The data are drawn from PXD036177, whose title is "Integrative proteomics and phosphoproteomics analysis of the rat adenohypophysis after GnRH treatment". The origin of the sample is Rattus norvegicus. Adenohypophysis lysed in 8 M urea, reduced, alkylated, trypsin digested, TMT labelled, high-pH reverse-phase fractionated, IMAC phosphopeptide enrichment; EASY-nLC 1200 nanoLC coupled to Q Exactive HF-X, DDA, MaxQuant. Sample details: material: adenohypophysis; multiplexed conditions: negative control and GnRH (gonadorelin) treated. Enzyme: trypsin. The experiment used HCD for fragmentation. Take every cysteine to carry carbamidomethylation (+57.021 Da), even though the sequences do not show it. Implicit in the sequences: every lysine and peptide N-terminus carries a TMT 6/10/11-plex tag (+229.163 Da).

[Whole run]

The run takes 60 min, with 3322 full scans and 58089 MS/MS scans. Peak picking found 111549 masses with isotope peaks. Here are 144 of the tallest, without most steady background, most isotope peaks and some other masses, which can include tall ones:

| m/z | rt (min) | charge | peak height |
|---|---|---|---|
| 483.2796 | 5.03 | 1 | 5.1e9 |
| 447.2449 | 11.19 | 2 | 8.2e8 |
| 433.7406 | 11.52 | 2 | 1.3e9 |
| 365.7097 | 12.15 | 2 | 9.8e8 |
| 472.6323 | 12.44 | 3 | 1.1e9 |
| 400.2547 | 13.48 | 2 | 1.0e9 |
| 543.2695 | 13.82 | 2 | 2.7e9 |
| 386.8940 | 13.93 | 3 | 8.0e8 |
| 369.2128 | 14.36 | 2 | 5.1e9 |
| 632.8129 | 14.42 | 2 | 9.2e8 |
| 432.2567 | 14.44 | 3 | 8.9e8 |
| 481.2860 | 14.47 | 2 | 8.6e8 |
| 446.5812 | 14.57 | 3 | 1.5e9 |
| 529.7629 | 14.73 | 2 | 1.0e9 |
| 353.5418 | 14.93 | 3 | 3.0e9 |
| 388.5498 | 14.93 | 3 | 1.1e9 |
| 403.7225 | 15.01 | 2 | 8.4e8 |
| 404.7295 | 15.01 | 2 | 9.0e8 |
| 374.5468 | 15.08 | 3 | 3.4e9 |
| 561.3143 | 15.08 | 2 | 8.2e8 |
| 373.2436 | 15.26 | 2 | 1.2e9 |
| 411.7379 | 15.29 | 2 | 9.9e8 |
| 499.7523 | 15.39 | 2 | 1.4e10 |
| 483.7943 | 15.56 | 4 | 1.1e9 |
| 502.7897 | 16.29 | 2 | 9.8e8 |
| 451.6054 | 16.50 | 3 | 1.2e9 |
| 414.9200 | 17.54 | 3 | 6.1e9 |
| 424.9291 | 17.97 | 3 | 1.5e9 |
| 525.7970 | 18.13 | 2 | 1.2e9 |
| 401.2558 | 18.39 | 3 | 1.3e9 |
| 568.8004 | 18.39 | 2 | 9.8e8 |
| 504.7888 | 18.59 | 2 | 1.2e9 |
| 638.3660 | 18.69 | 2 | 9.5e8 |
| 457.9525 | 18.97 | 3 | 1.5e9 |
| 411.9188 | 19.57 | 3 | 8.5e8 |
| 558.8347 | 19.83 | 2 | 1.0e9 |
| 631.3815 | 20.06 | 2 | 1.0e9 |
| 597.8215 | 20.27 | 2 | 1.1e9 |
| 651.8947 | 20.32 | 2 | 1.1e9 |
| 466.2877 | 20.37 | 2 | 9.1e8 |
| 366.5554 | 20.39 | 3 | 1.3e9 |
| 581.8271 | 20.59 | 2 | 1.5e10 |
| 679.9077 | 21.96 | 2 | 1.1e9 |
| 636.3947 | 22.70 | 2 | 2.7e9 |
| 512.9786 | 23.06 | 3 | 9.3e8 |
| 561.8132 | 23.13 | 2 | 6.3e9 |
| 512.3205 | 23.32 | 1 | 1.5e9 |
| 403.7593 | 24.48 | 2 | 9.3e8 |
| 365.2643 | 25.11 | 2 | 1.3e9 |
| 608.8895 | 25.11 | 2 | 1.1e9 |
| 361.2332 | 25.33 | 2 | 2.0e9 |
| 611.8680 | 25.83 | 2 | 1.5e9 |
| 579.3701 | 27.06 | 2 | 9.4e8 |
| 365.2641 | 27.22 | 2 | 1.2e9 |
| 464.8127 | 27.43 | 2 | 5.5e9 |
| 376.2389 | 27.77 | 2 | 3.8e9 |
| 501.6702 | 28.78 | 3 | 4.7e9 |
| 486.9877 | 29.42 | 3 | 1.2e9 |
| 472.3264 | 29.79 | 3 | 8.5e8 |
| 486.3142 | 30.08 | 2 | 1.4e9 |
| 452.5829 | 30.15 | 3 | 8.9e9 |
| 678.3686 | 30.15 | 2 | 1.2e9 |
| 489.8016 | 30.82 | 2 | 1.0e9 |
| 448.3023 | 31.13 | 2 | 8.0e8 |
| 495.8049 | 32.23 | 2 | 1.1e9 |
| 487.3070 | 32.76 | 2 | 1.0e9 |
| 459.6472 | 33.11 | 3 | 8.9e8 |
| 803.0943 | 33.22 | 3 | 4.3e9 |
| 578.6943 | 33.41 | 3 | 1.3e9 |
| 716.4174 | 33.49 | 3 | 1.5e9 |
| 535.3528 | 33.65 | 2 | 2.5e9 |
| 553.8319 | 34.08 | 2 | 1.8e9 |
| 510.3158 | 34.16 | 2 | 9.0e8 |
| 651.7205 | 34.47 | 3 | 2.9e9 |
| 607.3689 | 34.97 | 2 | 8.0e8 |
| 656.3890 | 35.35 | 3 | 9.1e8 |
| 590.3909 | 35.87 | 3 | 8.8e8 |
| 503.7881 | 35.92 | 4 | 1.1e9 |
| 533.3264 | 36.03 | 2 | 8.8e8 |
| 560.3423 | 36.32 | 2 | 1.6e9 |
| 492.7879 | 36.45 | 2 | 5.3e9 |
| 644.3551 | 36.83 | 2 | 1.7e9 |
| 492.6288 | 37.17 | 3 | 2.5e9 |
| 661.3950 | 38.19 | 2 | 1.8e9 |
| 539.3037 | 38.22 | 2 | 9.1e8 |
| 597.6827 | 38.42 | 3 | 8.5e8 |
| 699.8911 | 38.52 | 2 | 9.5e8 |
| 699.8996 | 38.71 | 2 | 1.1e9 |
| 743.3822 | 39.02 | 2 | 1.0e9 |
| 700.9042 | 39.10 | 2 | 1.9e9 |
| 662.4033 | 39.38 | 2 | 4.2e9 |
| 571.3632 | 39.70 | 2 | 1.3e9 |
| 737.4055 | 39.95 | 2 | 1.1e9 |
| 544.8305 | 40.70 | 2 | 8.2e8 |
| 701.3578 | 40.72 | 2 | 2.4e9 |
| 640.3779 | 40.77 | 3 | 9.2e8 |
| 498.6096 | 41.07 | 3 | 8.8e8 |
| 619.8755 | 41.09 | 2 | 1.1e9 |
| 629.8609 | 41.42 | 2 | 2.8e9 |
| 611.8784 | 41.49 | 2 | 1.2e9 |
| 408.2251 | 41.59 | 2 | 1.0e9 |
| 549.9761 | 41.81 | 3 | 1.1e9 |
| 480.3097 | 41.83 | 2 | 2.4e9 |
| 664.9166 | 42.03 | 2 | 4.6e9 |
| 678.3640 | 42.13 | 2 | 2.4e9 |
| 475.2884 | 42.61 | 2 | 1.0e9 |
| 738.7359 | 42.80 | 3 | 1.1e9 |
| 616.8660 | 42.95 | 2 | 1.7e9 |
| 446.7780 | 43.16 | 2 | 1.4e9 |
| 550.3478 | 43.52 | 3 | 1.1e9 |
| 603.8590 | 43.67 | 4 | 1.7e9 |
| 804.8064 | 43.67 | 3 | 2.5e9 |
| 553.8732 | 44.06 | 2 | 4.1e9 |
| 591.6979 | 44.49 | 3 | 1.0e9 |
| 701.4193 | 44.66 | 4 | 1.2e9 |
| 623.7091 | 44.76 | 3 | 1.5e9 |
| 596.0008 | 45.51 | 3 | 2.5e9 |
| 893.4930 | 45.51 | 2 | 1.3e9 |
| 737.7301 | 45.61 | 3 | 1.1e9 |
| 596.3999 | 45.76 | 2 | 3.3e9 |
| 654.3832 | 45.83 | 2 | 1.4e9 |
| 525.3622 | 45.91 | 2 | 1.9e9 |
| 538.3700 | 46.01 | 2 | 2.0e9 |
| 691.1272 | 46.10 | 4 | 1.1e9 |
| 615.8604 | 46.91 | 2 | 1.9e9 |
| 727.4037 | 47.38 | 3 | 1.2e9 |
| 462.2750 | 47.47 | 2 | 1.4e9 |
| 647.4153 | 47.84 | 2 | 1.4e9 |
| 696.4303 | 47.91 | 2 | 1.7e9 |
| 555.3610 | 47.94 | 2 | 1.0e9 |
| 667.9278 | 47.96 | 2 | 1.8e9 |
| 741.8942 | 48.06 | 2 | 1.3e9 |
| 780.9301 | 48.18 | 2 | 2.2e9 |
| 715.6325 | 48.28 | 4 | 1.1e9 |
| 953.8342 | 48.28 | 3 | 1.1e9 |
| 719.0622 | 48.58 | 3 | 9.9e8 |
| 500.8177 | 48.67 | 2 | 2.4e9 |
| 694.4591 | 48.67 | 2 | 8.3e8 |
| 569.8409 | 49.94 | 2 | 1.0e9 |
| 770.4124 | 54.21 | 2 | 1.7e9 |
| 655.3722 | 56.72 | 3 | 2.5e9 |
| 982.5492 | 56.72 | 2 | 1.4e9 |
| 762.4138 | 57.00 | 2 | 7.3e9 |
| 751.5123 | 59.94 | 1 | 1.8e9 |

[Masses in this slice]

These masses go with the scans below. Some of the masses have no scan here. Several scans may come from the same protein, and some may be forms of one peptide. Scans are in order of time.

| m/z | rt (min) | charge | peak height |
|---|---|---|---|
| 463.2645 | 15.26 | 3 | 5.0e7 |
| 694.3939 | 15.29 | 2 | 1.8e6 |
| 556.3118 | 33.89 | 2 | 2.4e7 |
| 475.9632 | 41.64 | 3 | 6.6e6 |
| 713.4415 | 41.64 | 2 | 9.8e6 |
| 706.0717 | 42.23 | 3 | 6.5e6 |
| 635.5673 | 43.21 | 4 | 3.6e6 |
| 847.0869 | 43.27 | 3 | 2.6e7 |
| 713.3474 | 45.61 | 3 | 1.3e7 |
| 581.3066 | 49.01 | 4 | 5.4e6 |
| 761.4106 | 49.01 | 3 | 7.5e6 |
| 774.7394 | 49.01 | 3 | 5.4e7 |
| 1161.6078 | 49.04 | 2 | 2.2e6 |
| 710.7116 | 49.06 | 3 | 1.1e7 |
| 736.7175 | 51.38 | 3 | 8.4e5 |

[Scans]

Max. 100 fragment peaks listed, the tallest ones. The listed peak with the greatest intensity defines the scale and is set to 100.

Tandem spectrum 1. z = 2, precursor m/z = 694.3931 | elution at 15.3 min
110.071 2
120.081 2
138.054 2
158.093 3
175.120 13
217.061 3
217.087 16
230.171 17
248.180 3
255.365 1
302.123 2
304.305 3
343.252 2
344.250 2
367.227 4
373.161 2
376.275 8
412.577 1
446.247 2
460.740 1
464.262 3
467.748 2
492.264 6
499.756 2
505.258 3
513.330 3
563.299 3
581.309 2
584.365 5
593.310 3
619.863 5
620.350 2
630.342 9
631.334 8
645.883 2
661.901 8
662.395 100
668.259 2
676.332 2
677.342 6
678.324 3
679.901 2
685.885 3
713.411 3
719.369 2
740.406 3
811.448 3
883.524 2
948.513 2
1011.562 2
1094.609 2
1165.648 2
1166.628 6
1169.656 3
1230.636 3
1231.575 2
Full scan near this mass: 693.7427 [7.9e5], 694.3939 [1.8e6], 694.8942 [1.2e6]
Candidate: M[+15.9949]QGLEAHK - 0.90
From: Tricarboxylate transport protein, mitochondrial (Slc25a1, P32089)
Peak identities:
376.275 → y1+ +K
513.330 → y2+ +H
584.365 → y3+ +A
713.411 → y4+ +E
883.524 → y6+ +GL
1011.562 → y7+ +Q
505.258 → b2+ +M[+15.9949]Q
740.406 → b5-CH4SO+
811.448 → b6-CH4SO+
685.885 → precursor-NH3++
110.071 → imm H

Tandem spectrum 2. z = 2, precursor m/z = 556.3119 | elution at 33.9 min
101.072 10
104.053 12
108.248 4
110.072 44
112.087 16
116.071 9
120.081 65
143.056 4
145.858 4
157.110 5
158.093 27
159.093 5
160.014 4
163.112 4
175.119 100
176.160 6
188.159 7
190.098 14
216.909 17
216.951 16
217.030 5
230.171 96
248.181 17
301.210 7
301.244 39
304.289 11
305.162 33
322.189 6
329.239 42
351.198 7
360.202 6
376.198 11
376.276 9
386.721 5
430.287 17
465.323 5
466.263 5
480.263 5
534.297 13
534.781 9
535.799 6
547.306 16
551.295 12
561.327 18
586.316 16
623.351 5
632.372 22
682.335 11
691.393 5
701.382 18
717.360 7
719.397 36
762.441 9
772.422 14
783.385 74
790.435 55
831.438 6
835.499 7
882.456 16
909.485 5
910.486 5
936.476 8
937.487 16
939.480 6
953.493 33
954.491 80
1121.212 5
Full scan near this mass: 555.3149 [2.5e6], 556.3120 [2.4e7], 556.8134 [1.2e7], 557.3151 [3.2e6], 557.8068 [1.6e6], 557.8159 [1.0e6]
Candidate: VTMASAFR - 0.99
From: Fibronectin type III and SPRY domain containing 1-like (Fsd1l, A0A0G2JZ60)
Peak identities:
175.119 → y1+ +R
322.189 → y2+ +F
551.295 → y5+ +ASA
682.335 → y6+ +M
783.385 → y7+ +T
329.239 → b1+ +V
430.287 → b2+ +T
561.327 → b3+ +M
719.397 → b5+ +AS
790.435 → b6+ +A
157.110 → y1-H2O+
158.093 → y1-NH3+
305.162 → y2-NH3+
376.198 → y3-NH3+
701.382 → b5-H2O+
772.422 → b6-H2O+
301.244 → a1+
762.441 → a6+
547.306 → precursor-H2O++
104.053 → imm M
112.087 → imm R-NH3
120.081 → imm F
230.171 → cleaved tag

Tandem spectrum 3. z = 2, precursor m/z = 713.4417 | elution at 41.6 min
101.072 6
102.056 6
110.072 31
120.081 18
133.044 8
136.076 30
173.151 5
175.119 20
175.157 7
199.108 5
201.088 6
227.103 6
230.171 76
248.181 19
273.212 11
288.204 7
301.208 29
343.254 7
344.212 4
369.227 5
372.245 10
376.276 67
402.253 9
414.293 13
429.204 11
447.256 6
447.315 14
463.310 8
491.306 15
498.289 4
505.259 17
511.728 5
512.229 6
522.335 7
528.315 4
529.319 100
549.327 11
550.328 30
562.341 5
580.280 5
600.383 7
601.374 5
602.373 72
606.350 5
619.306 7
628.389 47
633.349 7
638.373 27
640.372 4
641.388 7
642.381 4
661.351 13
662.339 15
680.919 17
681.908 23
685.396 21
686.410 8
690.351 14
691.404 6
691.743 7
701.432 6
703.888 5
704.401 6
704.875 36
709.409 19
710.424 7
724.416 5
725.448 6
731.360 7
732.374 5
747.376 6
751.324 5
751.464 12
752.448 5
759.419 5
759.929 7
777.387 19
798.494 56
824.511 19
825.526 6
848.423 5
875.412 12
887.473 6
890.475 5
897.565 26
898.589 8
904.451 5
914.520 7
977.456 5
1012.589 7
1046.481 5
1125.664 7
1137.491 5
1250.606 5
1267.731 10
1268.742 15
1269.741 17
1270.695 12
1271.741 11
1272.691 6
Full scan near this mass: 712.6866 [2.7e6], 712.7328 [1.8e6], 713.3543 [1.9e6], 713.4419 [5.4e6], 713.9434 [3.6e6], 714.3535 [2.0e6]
Candidate: ALDVPVPEK - 0.99
From: Fibronectin type III and SPRY domain containing 1-like (Fsd1l, A0A0G2JZ60)
Peak identities:
376.276 → y1+ +K
602.373 → y3+ +PE
798.494 → y5+ +PV
897.565 → y6+ +V
1012.589 → y7+ +D
1125.664 → y8+ +L
301.208 → b1+ +A
414.293 → b2+ +L
529.319 → b3+ +D
628.389 → b4+ +V
725.448 → b5+ +P
824.511 → b6+ +V
498.289 → y7-NH3++
273.212 → a1+
102.056 → imm E
230.171 → cleaved tag

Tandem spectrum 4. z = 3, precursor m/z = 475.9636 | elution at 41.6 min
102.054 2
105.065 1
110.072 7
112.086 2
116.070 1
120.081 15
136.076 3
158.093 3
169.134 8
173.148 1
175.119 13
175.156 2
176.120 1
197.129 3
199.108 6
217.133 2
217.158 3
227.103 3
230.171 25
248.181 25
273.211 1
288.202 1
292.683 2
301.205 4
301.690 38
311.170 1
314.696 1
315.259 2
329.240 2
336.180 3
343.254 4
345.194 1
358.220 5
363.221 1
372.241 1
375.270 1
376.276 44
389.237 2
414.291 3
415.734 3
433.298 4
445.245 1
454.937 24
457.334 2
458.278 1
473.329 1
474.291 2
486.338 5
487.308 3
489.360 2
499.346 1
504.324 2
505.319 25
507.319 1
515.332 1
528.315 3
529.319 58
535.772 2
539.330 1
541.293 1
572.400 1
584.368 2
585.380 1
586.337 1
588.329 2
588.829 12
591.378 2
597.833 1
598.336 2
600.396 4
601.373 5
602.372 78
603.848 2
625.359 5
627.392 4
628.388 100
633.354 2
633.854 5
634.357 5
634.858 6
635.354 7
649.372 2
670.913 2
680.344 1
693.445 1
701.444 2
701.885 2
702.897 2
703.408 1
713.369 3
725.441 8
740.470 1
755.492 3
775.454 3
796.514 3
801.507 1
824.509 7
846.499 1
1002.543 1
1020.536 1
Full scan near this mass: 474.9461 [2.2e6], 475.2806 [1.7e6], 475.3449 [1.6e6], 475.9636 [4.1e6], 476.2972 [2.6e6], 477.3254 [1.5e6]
Same neutral mass as scan 3, in a different charge state and at about the same time. Shared peaks include scan 3's b1+, b2+, b3+, b4+, b5+, b6+, y1+ and y3+.
Candidate: ALDVPVPEK - 0.99
From: Fibronectin type III and SPRY domain containing 1-like (Fsd1l, A0A0G2JZ60)
Peak identities:
376.276 → y1+ +K
505.319 → y2+ +E
602.372 → y3+ +P
301.690 → y3++
701.444 → y4+ +V
301.205 → b1+ +A
414.291 → b2+ +L
529.319 → b3+ +D
628.388 → b4+ +V
725.441 → b5+ +P
824.509 → b6+ +V
487.308 → y2-H2O+
292.683 → y3-H2O++
273.211 → a1+
600.396 → a4+
796.514 → a6+
169.134 → int(VP-CO)
197.129 → int(VP)
199.108 → int(PE-CO)
227.103 → int(PE)
102.054 → imm E
230.171 → cleaved tag

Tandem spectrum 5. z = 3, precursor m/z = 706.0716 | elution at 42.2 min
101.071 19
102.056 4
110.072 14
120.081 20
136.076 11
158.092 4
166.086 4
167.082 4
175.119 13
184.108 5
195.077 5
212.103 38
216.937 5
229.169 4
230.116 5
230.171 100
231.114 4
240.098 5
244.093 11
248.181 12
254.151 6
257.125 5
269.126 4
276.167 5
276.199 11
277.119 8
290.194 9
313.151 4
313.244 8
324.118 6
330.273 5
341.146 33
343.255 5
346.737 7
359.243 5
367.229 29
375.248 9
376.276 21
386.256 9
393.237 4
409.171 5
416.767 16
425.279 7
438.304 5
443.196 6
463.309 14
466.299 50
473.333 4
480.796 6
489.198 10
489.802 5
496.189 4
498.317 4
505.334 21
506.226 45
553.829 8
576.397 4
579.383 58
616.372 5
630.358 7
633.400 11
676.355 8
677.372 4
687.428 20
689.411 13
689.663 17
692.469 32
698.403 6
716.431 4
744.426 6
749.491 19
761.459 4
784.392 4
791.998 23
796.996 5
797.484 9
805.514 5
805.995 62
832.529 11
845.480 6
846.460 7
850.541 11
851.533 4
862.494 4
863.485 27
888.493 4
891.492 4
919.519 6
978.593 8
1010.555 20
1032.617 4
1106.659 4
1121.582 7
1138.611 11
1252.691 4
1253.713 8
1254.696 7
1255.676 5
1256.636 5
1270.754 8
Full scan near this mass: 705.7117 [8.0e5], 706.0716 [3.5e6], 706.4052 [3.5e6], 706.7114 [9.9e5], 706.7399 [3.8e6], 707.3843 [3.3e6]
Candidate: HVILGTQQFKPNEF - 0.99
From: Eukaryotic translation initiation factor 3 subunit D (Eif3d, Q6AYK8)
Peak identities:
166.086 → y1+ +F
409.171 → y3+ +NE
506.226 → y4+ +P
863.485 → y5+ +K
1010.555 → y6+ +F
1138.611 → y7+ +Q
367.229 → b1+ +H
466.299 → b2+ +V
579.383 → b3+ +I
290.194 → b3++
692.469 → b4+ +L
346.737 → b4++
749.491 → b5+ +G
375.248 → b5++
850.541 → b6+ +T
978.593 → b7+ +Q
489.802 → b7++
1106.659 → b8+ +Q
553.829 → b8++
1253.713 → b9+ +F
805.995 → b10++ +K
277.119 → y2-H2O+
489.198 → y4-NH3+
845.480 → y5-H2O+
846.460 → y5-NH3+
1121.582 → y7-NH3+
832.529 → b6-H2O+
416.767 → b6-H2O++
480.796 → b7-H2O++
796.996 → b10-H2O++
797.484 → b10-NH3++
438.304 → a2+
184.108 → int(PN-CO)
212.103 → int(PN)
230.116 → int(TQ)
244.093 → int(NE)
257.125 → int(QQ)
341.146 → int(PNE)
505.334 → int(FK)
698.403 → int(KPNE)
716.431 → int(FKPN)
101.071 → imm Q
102.056 → imm E
110.072 → imm H
120.081 → imm F
230.171 → cleaved tag

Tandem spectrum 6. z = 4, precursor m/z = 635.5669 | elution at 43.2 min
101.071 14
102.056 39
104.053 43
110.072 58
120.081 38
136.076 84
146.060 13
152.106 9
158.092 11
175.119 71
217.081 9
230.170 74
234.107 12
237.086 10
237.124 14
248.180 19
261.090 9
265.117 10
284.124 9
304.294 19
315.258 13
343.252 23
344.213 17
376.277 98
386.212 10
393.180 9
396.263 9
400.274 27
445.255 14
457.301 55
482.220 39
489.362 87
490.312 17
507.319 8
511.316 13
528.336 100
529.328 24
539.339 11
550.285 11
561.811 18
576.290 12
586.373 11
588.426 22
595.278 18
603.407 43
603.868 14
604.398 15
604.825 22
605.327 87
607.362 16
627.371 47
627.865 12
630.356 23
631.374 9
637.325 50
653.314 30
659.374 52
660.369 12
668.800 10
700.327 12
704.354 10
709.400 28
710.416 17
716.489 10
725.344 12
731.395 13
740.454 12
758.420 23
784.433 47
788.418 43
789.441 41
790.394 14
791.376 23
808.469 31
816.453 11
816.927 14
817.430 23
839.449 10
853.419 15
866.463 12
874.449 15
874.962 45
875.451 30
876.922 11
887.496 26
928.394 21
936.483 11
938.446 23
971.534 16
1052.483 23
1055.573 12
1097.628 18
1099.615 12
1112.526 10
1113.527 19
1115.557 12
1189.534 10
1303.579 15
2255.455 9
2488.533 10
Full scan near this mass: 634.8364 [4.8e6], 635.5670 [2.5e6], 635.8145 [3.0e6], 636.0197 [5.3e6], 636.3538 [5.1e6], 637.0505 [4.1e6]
Candidate: NLAMEATYINHNFSQQCLR - 0.99
From: Eukaryotic translation initiation factor 3 subunit D (Eif3d, Q6AYK8)
Peak identities:
175.119 → y1+ +R
576.290 → y4+ +QCL
704.354 → y5+ +Q
791.376 → y6+ +S
938.446 → y7+ +F
1052.483 → y8+ +N
1189.534 → y9+ +H
595.278 → y9++
1303.579 → y10+ +N
344.213 → b1+ +N
457.301 → b2+ +L
528.336 → b3+ +A
659.374 → b4+ +M
788.418 → b5+ +E
158.092 → y1-NH3+
700.327 → y11-NH3++
511.316 → b3-NH3+
101.071 → imm Q
102.056 → imm E
104.053 → imm M
110.072 → imm H
120.081 → imm F
136.076 → imm Y
230.170 → cleaved tag

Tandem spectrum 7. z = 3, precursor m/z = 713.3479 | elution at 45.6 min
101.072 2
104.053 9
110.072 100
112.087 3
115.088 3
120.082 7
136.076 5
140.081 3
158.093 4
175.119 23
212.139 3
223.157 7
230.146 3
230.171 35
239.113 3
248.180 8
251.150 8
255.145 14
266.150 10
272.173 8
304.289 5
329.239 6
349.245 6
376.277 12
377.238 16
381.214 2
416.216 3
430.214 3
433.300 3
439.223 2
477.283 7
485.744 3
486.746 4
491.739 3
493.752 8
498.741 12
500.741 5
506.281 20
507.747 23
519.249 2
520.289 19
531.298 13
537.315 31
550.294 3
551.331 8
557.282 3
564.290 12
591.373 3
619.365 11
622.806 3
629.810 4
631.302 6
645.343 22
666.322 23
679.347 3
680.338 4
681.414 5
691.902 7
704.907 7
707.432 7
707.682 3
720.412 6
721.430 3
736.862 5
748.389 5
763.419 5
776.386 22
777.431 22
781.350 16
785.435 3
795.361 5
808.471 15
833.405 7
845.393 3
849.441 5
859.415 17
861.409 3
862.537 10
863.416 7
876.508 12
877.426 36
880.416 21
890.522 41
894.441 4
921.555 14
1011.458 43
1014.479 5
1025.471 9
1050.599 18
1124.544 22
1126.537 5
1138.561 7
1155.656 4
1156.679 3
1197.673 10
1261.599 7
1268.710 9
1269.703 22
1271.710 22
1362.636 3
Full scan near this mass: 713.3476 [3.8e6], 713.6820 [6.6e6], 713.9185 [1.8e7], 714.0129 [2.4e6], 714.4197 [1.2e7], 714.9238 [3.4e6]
Candidate: VSDNMTHLMVDFSQER - 0.99
From: Fibronectin type III and SPRY domain containing 1-like (Fsd1l, A0A0G2JZ60)
Peak identities:
175.119 → y1+ +R
519.249 → y4+ +SQE
666.322 → y5+ +F
781.350 → y6+ +D
880.416 → y7+ +V
1011.458 → y8+ +M
1124.544 → y9+ +L
1261.599 → y10+ +H
631.302 → y10++
1362.636 → y11+ +T
329.239 → b1+ +V
531.298 → b3+ +SD
645.343 → b4+ +N
776.386 → b5+ +M
877.426 → b6+ +T
1014.479 → b7+ +H
507.747 → b7++
564.290 → b8++ +L
629.810 → b9++ +M
679.347 → b10++ +V
736.862 → b11++ +D
158.093 → y1-NH3+
795.361 → y13-H2O++
859.415 → b6-H2O+
498.741 → b7-H2O++
845.393 → b13-NH3++
748.389 → a5+
849.441 → a6+
223.157 → int(HL-CO)
239.113 → int(TH)
251.150 → int(HL)
101.072 → imm Q
104.053 → imm M
110.072 → imm H
112.087 → imm R-NH3
120.082 → imm F
230.171 → cleaved tag

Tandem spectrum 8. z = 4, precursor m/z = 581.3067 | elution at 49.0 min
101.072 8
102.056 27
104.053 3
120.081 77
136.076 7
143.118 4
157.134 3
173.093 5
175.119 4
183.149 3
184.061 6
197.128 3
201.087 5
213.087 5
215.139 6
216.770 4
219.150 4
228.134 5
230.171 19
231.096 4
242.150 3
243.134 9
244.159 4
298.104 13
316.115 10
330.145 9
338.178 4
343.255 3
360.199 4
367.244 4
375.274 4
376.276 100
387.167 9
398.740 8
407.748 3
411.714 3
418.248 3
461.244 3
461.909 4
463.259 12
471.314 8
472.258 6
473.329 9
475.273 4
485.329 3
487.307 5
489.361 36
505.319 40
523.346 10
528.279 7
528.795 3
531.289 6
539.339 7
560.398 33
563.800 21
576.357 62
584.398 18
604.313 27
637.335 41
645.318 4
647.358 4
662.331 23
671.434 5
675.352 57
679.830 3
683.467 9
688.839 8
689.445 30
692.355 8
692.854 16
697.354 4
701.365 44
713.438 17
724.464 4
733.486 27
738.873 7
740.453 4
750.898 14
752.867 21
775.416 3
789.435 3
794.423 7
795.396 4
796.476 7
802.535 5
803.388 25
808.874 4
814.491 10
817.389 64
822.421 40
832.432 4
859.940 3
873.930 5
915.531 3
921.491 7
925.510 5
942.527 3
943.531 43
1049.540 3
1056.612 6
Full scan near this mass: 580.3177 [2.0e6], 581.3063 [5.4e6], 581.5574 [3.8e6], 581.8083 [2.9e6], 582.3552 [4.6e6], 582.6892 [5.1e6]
Candidate: STGEAFVQFASQEIAEK + a sodium ion in place of a proton (+21.982 Da) (site open) - 0.90
From: Heterogeneous nuclear ribonucleoprotein H (Hnrnph1, Q8VHV7) (or a close relative)
Peak identities:
376.276 → y1+ +K
505.319 → y2+ +E
576.357 → y3+ +A
689.445 → y4+ +I
528.279 → y7++ +SQE[+21.9819]
563.800 → y8++ +A
637.335 → y9++ +F
701.365 → y10++ +Q
750.898 → y11++ +V
418.248 → b2+ +ST
475.273 → b3+ +G
604.313 → b4+ +E
675.352 → b5+ +A
822.421 → b6+ +F
921.491 → b7+ +V
1049.540 → b8+ +Q
487.307 → y2-H2O+
244.159 → y2-H2O++
671.434 → y4-H2O+
692.355 → y10-H2O++
692.854 → y10-NH3++
647.358 → a5+
794.423 → a6+
173.093 → int(EA-CO)
201.087 → int(EA)
228.134 → int(VQ)
101.072 → imm Q
102.056 → imm E
120.081 → imm F
230.171 → cleaved tag

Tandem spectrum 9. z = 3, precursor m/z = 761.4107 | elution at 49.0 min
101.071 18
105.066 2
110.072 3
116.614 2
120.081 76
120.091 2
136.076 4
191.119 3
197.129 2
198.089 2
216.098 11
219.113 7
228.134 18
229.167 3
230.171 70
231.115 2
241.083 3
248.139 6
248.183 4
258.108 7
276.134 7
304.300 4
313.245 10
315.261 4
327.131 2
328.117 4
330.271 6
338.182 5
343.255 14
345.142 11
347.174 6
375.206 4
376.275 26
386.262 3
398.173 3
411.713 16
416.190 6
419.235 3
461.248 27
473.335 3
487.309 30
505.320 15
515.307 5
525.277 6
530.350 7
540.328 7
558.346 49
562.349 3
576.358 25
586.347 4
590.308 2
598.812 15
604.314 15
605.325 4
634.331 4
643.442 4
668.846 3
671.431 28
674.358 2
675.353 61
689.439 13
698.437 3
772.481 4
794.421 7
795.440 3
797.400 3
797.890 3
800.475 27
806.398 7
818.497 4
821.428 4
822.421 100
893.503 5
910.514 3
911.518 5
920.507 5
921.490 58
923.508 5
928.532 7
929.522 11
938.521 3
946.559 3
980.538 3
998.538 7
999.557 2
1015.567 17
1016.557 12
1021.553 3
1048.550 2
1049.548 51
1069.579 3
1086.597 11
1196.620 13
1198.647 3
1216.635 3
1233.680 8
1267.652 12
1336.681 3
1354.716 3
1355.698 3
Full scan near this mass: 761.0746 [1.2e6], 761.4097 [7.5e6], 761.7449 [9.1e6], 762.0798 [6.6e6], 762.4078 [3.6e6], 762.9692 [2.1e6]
Candidate: STGEAFVQFAS[-18.0106]QEIAEK - 0.45; else STGEAFVQFASQEIAE[-18.0106]K - 0.20; else STGEAFVQFASQE[-18.0106]IAEK - 0.15
From: Heterogeneous nuclear ribonucleoprotein H (Hnrnph1, Q8VHV7) (or a close relative), if the peptide is right
Peak identities (best match):
376.275 → y1+ +K
505.320 → y2+ +E
576.358 → y3+ +A
689.439 → y4+ +I
818.497 → y5+ +E
1015.567 → y7+ +S[-18.0106]Q
1086.597 → y8+ +A
1233.680 → y9+ +F
604.314 → b4+
675.353 → b5+ +A
822.421 → b6+ +F
921.490 → b7+ +V
1049.548 → b8+ +Q
1196.620 → b9+ +F
1267.652 → b10+ +A
1336.681 → b11+ +S[-18.0106]
487.309 → y2-H2O+
558.346 → y3-H2O+
671.431 → y4-H2O+
800.475 → y5-H2O+
928.532 → y6-H2O+
929.522 → y6-NH3+
998.538 → y7-NH3+
1069.579 → y8-NH3+
1216.635 → y9-NH3+
795.440 → y12-H2O++
1021.553 → a8+
191.119 → int(AF-CO)
198.089 → int(S[-18.0106]Q)
219.113 → int(AF)
228.134 → int(VQ)
248.139 → int(QF-CO)
258.108 → int(QE)
276.134 → int(QF)
327.131 → int(S[-18.0106]QE)
347.174 → int(QFA)
375.206 → int(FVQ)
101.071 → imm Q
120.081 → imm F
230.171 → cleaved tag

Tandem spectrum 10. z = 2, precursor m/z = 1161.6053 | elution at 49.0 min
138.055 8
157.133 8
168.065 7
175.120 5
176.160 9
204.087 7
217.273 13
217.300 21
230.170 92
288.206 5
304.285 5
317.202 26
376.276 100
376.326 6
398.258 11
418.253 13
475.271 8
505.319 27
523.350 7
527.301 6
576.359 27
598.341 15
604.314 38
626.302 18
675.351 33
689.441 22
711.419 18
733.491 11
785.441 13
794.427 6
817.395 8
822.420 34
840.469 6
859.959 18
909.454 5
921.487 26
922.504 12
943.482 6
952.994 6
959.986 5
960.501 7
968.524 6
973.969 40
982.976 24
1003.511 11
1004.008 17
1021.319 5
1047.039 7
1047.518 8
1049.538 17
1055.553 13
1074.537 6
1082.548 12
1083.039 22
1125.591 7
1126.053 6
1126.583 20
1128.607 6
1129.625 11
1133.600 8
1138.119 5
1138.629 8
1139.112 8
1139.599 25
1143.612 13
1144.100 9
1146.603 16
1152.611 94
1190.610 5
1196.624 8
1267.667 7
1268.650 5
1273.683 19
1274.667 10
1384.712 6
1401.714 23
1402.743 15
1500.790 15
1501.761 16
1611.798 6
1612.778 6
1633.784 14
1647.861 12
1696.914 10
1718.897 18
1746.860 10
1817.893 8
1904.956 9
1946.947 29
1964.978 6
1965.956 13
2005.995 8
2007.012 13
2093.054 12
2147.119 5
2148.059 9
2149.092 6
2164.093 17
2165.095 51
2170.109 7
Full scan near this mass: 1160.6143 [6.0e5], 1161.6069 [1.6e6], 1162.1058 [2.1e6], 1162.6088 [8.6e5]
Same neutral mass as scan 8, in a different charge state and at about the same time. Recurring here: scan 8's b5+, b6+, b7+, b8+, y1+, y2+, y3+ and y4+.
Candidate: STGEAFVQFASQEIAEK and a sodium ion in place of a proton (+21.982 Da), position not fixed by the fragments - 0.90
From: Heterogeneous nuclear ribonucleoprotein H (Hnrnph1, Q8VHV7) (or a close relative)
Peak identities:
376.276 → y1+ +K
505.319 → y2+ +E
576.359 → y3+ +A
689.441 → y4+ +I
840.469 → y5+ +E[+21.9819]
968.524 → y6+ +Q
1055.553 → y7+ +S
1126.583 → y8+ +A
1273.683 → y9+ +F
1401.714 → y10+ +Q
1500.790 → y11+ +V
1647.861 → y12+ +F
1718.897 → y13+ +A
859.959 → y13++
1904.956 → y15+ +GE
952.994 → y15++
2005.995 → y16+ +T
1003.511 → y16++
317.202 → b1+ +S
418.253 → b2+ +T
475.271 → b3+ +G
604.314 → b4+ +E
675.351 → b5+ +A
822.420 → b6+ +F
921.487 → b7+ +V
1049.538 → b8+ +Q
1196.624 → b9+ +F
1267.667 → b10+ +A
1633.784 → b13+ +SQE[+21.9819]
1746.860 → b14+ +I
1817.893 → b15+ +A
1946.947 → b16+ +E
1384.712 → y10-NH3+
794.427 → a6+
1152.611 → precursor-H2O++
230.170 → cleaved tag
1004.008 → y16++ 13C
2007.012 → y16+ 13C

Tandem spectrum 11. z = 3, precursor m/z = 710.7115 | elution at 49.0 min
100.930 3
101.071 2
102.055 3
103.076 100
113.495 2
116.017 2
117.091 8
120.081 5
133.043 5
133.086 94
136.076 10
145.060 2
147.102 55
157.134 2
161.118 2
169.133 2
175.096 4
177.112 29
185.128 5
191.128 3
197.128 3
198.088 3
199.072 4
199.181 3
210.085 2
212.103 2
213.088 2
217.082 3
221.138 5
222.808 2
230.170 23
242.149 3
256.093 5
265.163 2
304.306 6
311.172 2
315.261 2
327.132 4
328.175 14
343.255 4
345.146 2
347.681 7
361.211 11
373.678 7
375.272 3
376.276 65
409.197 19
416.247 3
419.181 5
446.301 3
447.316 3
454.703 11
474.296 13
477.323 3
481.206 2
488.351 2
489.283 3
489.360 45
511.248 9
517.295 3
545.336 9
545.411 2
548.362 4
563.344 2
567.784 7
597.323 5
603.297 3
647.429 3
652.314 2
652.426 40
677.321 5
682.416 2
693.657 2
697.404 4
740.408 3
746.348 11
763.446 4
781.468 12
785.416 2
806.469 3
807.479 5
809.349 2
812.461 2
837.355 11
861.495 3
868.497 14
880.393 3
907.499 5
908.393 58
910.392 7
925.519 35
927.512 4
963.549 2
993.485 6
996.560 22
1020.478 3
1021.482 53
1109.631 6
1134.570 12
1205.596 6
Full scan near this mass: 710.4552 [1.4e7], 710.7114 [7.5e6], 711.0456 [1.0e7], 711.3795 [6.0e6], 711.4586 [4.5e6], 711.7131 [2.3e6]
Candidate: WTCCALLAGSEYLK - 0.99
From: Eukaryotic translation initiation factor 3 subunit D (Eif3d, Q6AYK8)
Peak identities:
376.276 → y1+ +K
489.360 → y2+ +L
652.426 → y3+ +Y
781.468 → y4+ +E
868.497 → y5+ +S
925.519 → y6+ +G
996.560 → y7+ +A
1109.631 → y8+ +L
416.247 → b1+ +W
517.295 → b2+ +T
677.321 → b3+ +C
837.355 → b4+ +C
908.393 → b5+ +A
1021.482 → b6+ +L
1134.570 → b7+ +L
1205.596 → b8+ +A
763.446 → y4-H2O+
907.499 → y6-H2O+
993.485 → a6+
242.149 → int(LAG)
102.055 → imm E
133.043 → imm C(cam)
136.076 → imm Y
230.170 → cleaved tag

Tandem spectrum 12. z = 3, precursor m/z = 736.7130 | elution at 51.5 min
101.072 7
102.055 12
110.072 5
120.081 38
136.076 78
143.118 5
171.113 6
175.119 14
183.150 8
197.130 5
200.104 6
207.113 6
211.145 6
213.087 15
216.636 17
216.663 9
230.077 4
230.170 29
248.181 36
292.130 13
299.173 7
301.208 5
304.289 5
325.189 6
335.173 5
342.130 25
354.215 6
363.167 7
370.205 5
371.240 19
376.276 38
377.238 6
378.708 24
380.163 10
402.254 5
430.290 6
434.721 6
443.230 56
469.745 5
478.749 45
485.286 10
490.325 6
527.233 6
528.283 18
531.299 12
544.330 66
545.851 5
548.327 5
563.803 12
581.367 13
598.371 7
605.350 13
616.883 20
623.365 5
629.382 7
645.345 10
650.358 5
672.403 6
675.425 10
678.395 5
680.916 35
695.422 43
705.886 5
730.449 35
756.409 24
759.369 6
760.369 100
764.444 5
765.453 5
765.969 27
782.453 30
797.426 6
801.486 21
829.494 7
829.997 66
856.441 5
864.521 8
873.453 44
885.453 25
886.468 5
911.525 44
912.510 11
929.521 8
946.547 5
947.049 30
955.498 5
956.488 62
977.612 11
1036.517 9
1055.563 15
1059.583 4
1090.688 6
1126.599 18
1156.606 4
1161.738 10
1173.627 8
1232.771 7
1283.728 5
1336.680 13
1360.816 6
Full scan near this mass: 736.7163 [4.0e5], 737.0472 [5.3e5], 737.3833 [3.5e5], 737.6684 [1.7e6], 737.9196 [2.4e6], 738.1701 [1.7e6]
Candidate: none found

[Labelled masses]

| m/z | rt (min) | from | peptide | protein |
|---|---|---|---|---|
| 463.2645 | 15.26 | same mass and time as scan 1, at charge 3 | M[+15.9949]QGLEAHK | Slc25a1 |
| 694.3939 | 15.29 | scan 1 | M[+15.9949]QGLEAHK | Slc25a1 |
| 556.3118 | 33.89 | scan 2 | VTMASAFR | Fsd1l |
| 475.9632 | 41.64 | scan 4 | ALDVPVPEK | Fsd1l |
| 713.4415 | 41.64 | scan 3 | ALDVPVPEK | Fsd1l |
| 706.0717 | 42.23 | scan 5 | HVILGTQQFKPNEF | Eif3d |
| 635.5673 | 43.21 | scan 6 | NLAMEATYINHNFSQQCLR | Eif3d |
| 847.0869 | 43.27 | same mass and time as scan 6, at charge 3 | NLAMEATYINHNFSQQCLR | Eif3d |
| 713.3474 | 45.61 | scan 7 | VSDNMTHLMVDFSQER | Fsd1l |
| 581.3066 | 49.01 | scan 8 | STGEAFVQFASQEIAEK and a sodium ion in place of a proton (+21.982 Da), position not fixed by the fragments | Hnrnph1 (or a close relative) |
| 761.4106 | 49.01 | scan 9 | STGEAFVQFAS[-18.0106]QEIAEK (only a guess) | Hnrnph1 (or a close relative), if the peptide is right |
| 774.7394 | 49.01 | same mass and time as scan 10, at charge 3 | STGEAFVQFASQEIAEK, carrying a sodium ion in place of a proton (+21.982 Da) at an undetermined site | Hnrnph1 (or a close relative) |
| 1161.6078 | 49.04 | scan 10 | STGEAFVQFASQEIAEK with a sodium ion in place of a proton (+21.982 Da) (unlocalised) | Hnrnph1 (or a close relative) |
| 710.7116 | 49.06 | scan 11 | WTCCALLAGSEYLK | Eif3d |
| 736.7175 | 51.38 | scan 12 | unlabelled | - |

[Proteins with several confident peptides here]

- Scans 2, 3, 4 and 7: 3 peptides of Fibronectin type III and SPRY domain containing 1-like (Fsd1l, A0A0G2JZ60). These scans cover residues 124-131, 138-153 and 421-429 of its 508 residues.
- Scans 5, 6 and 11: 3 peptides of Eukaryotic translation initiation factor 3 subunit D (Eif3d, Q6AYK8). These scans cover residues 311-329, 435-448 and 463-476 of its 548 residues.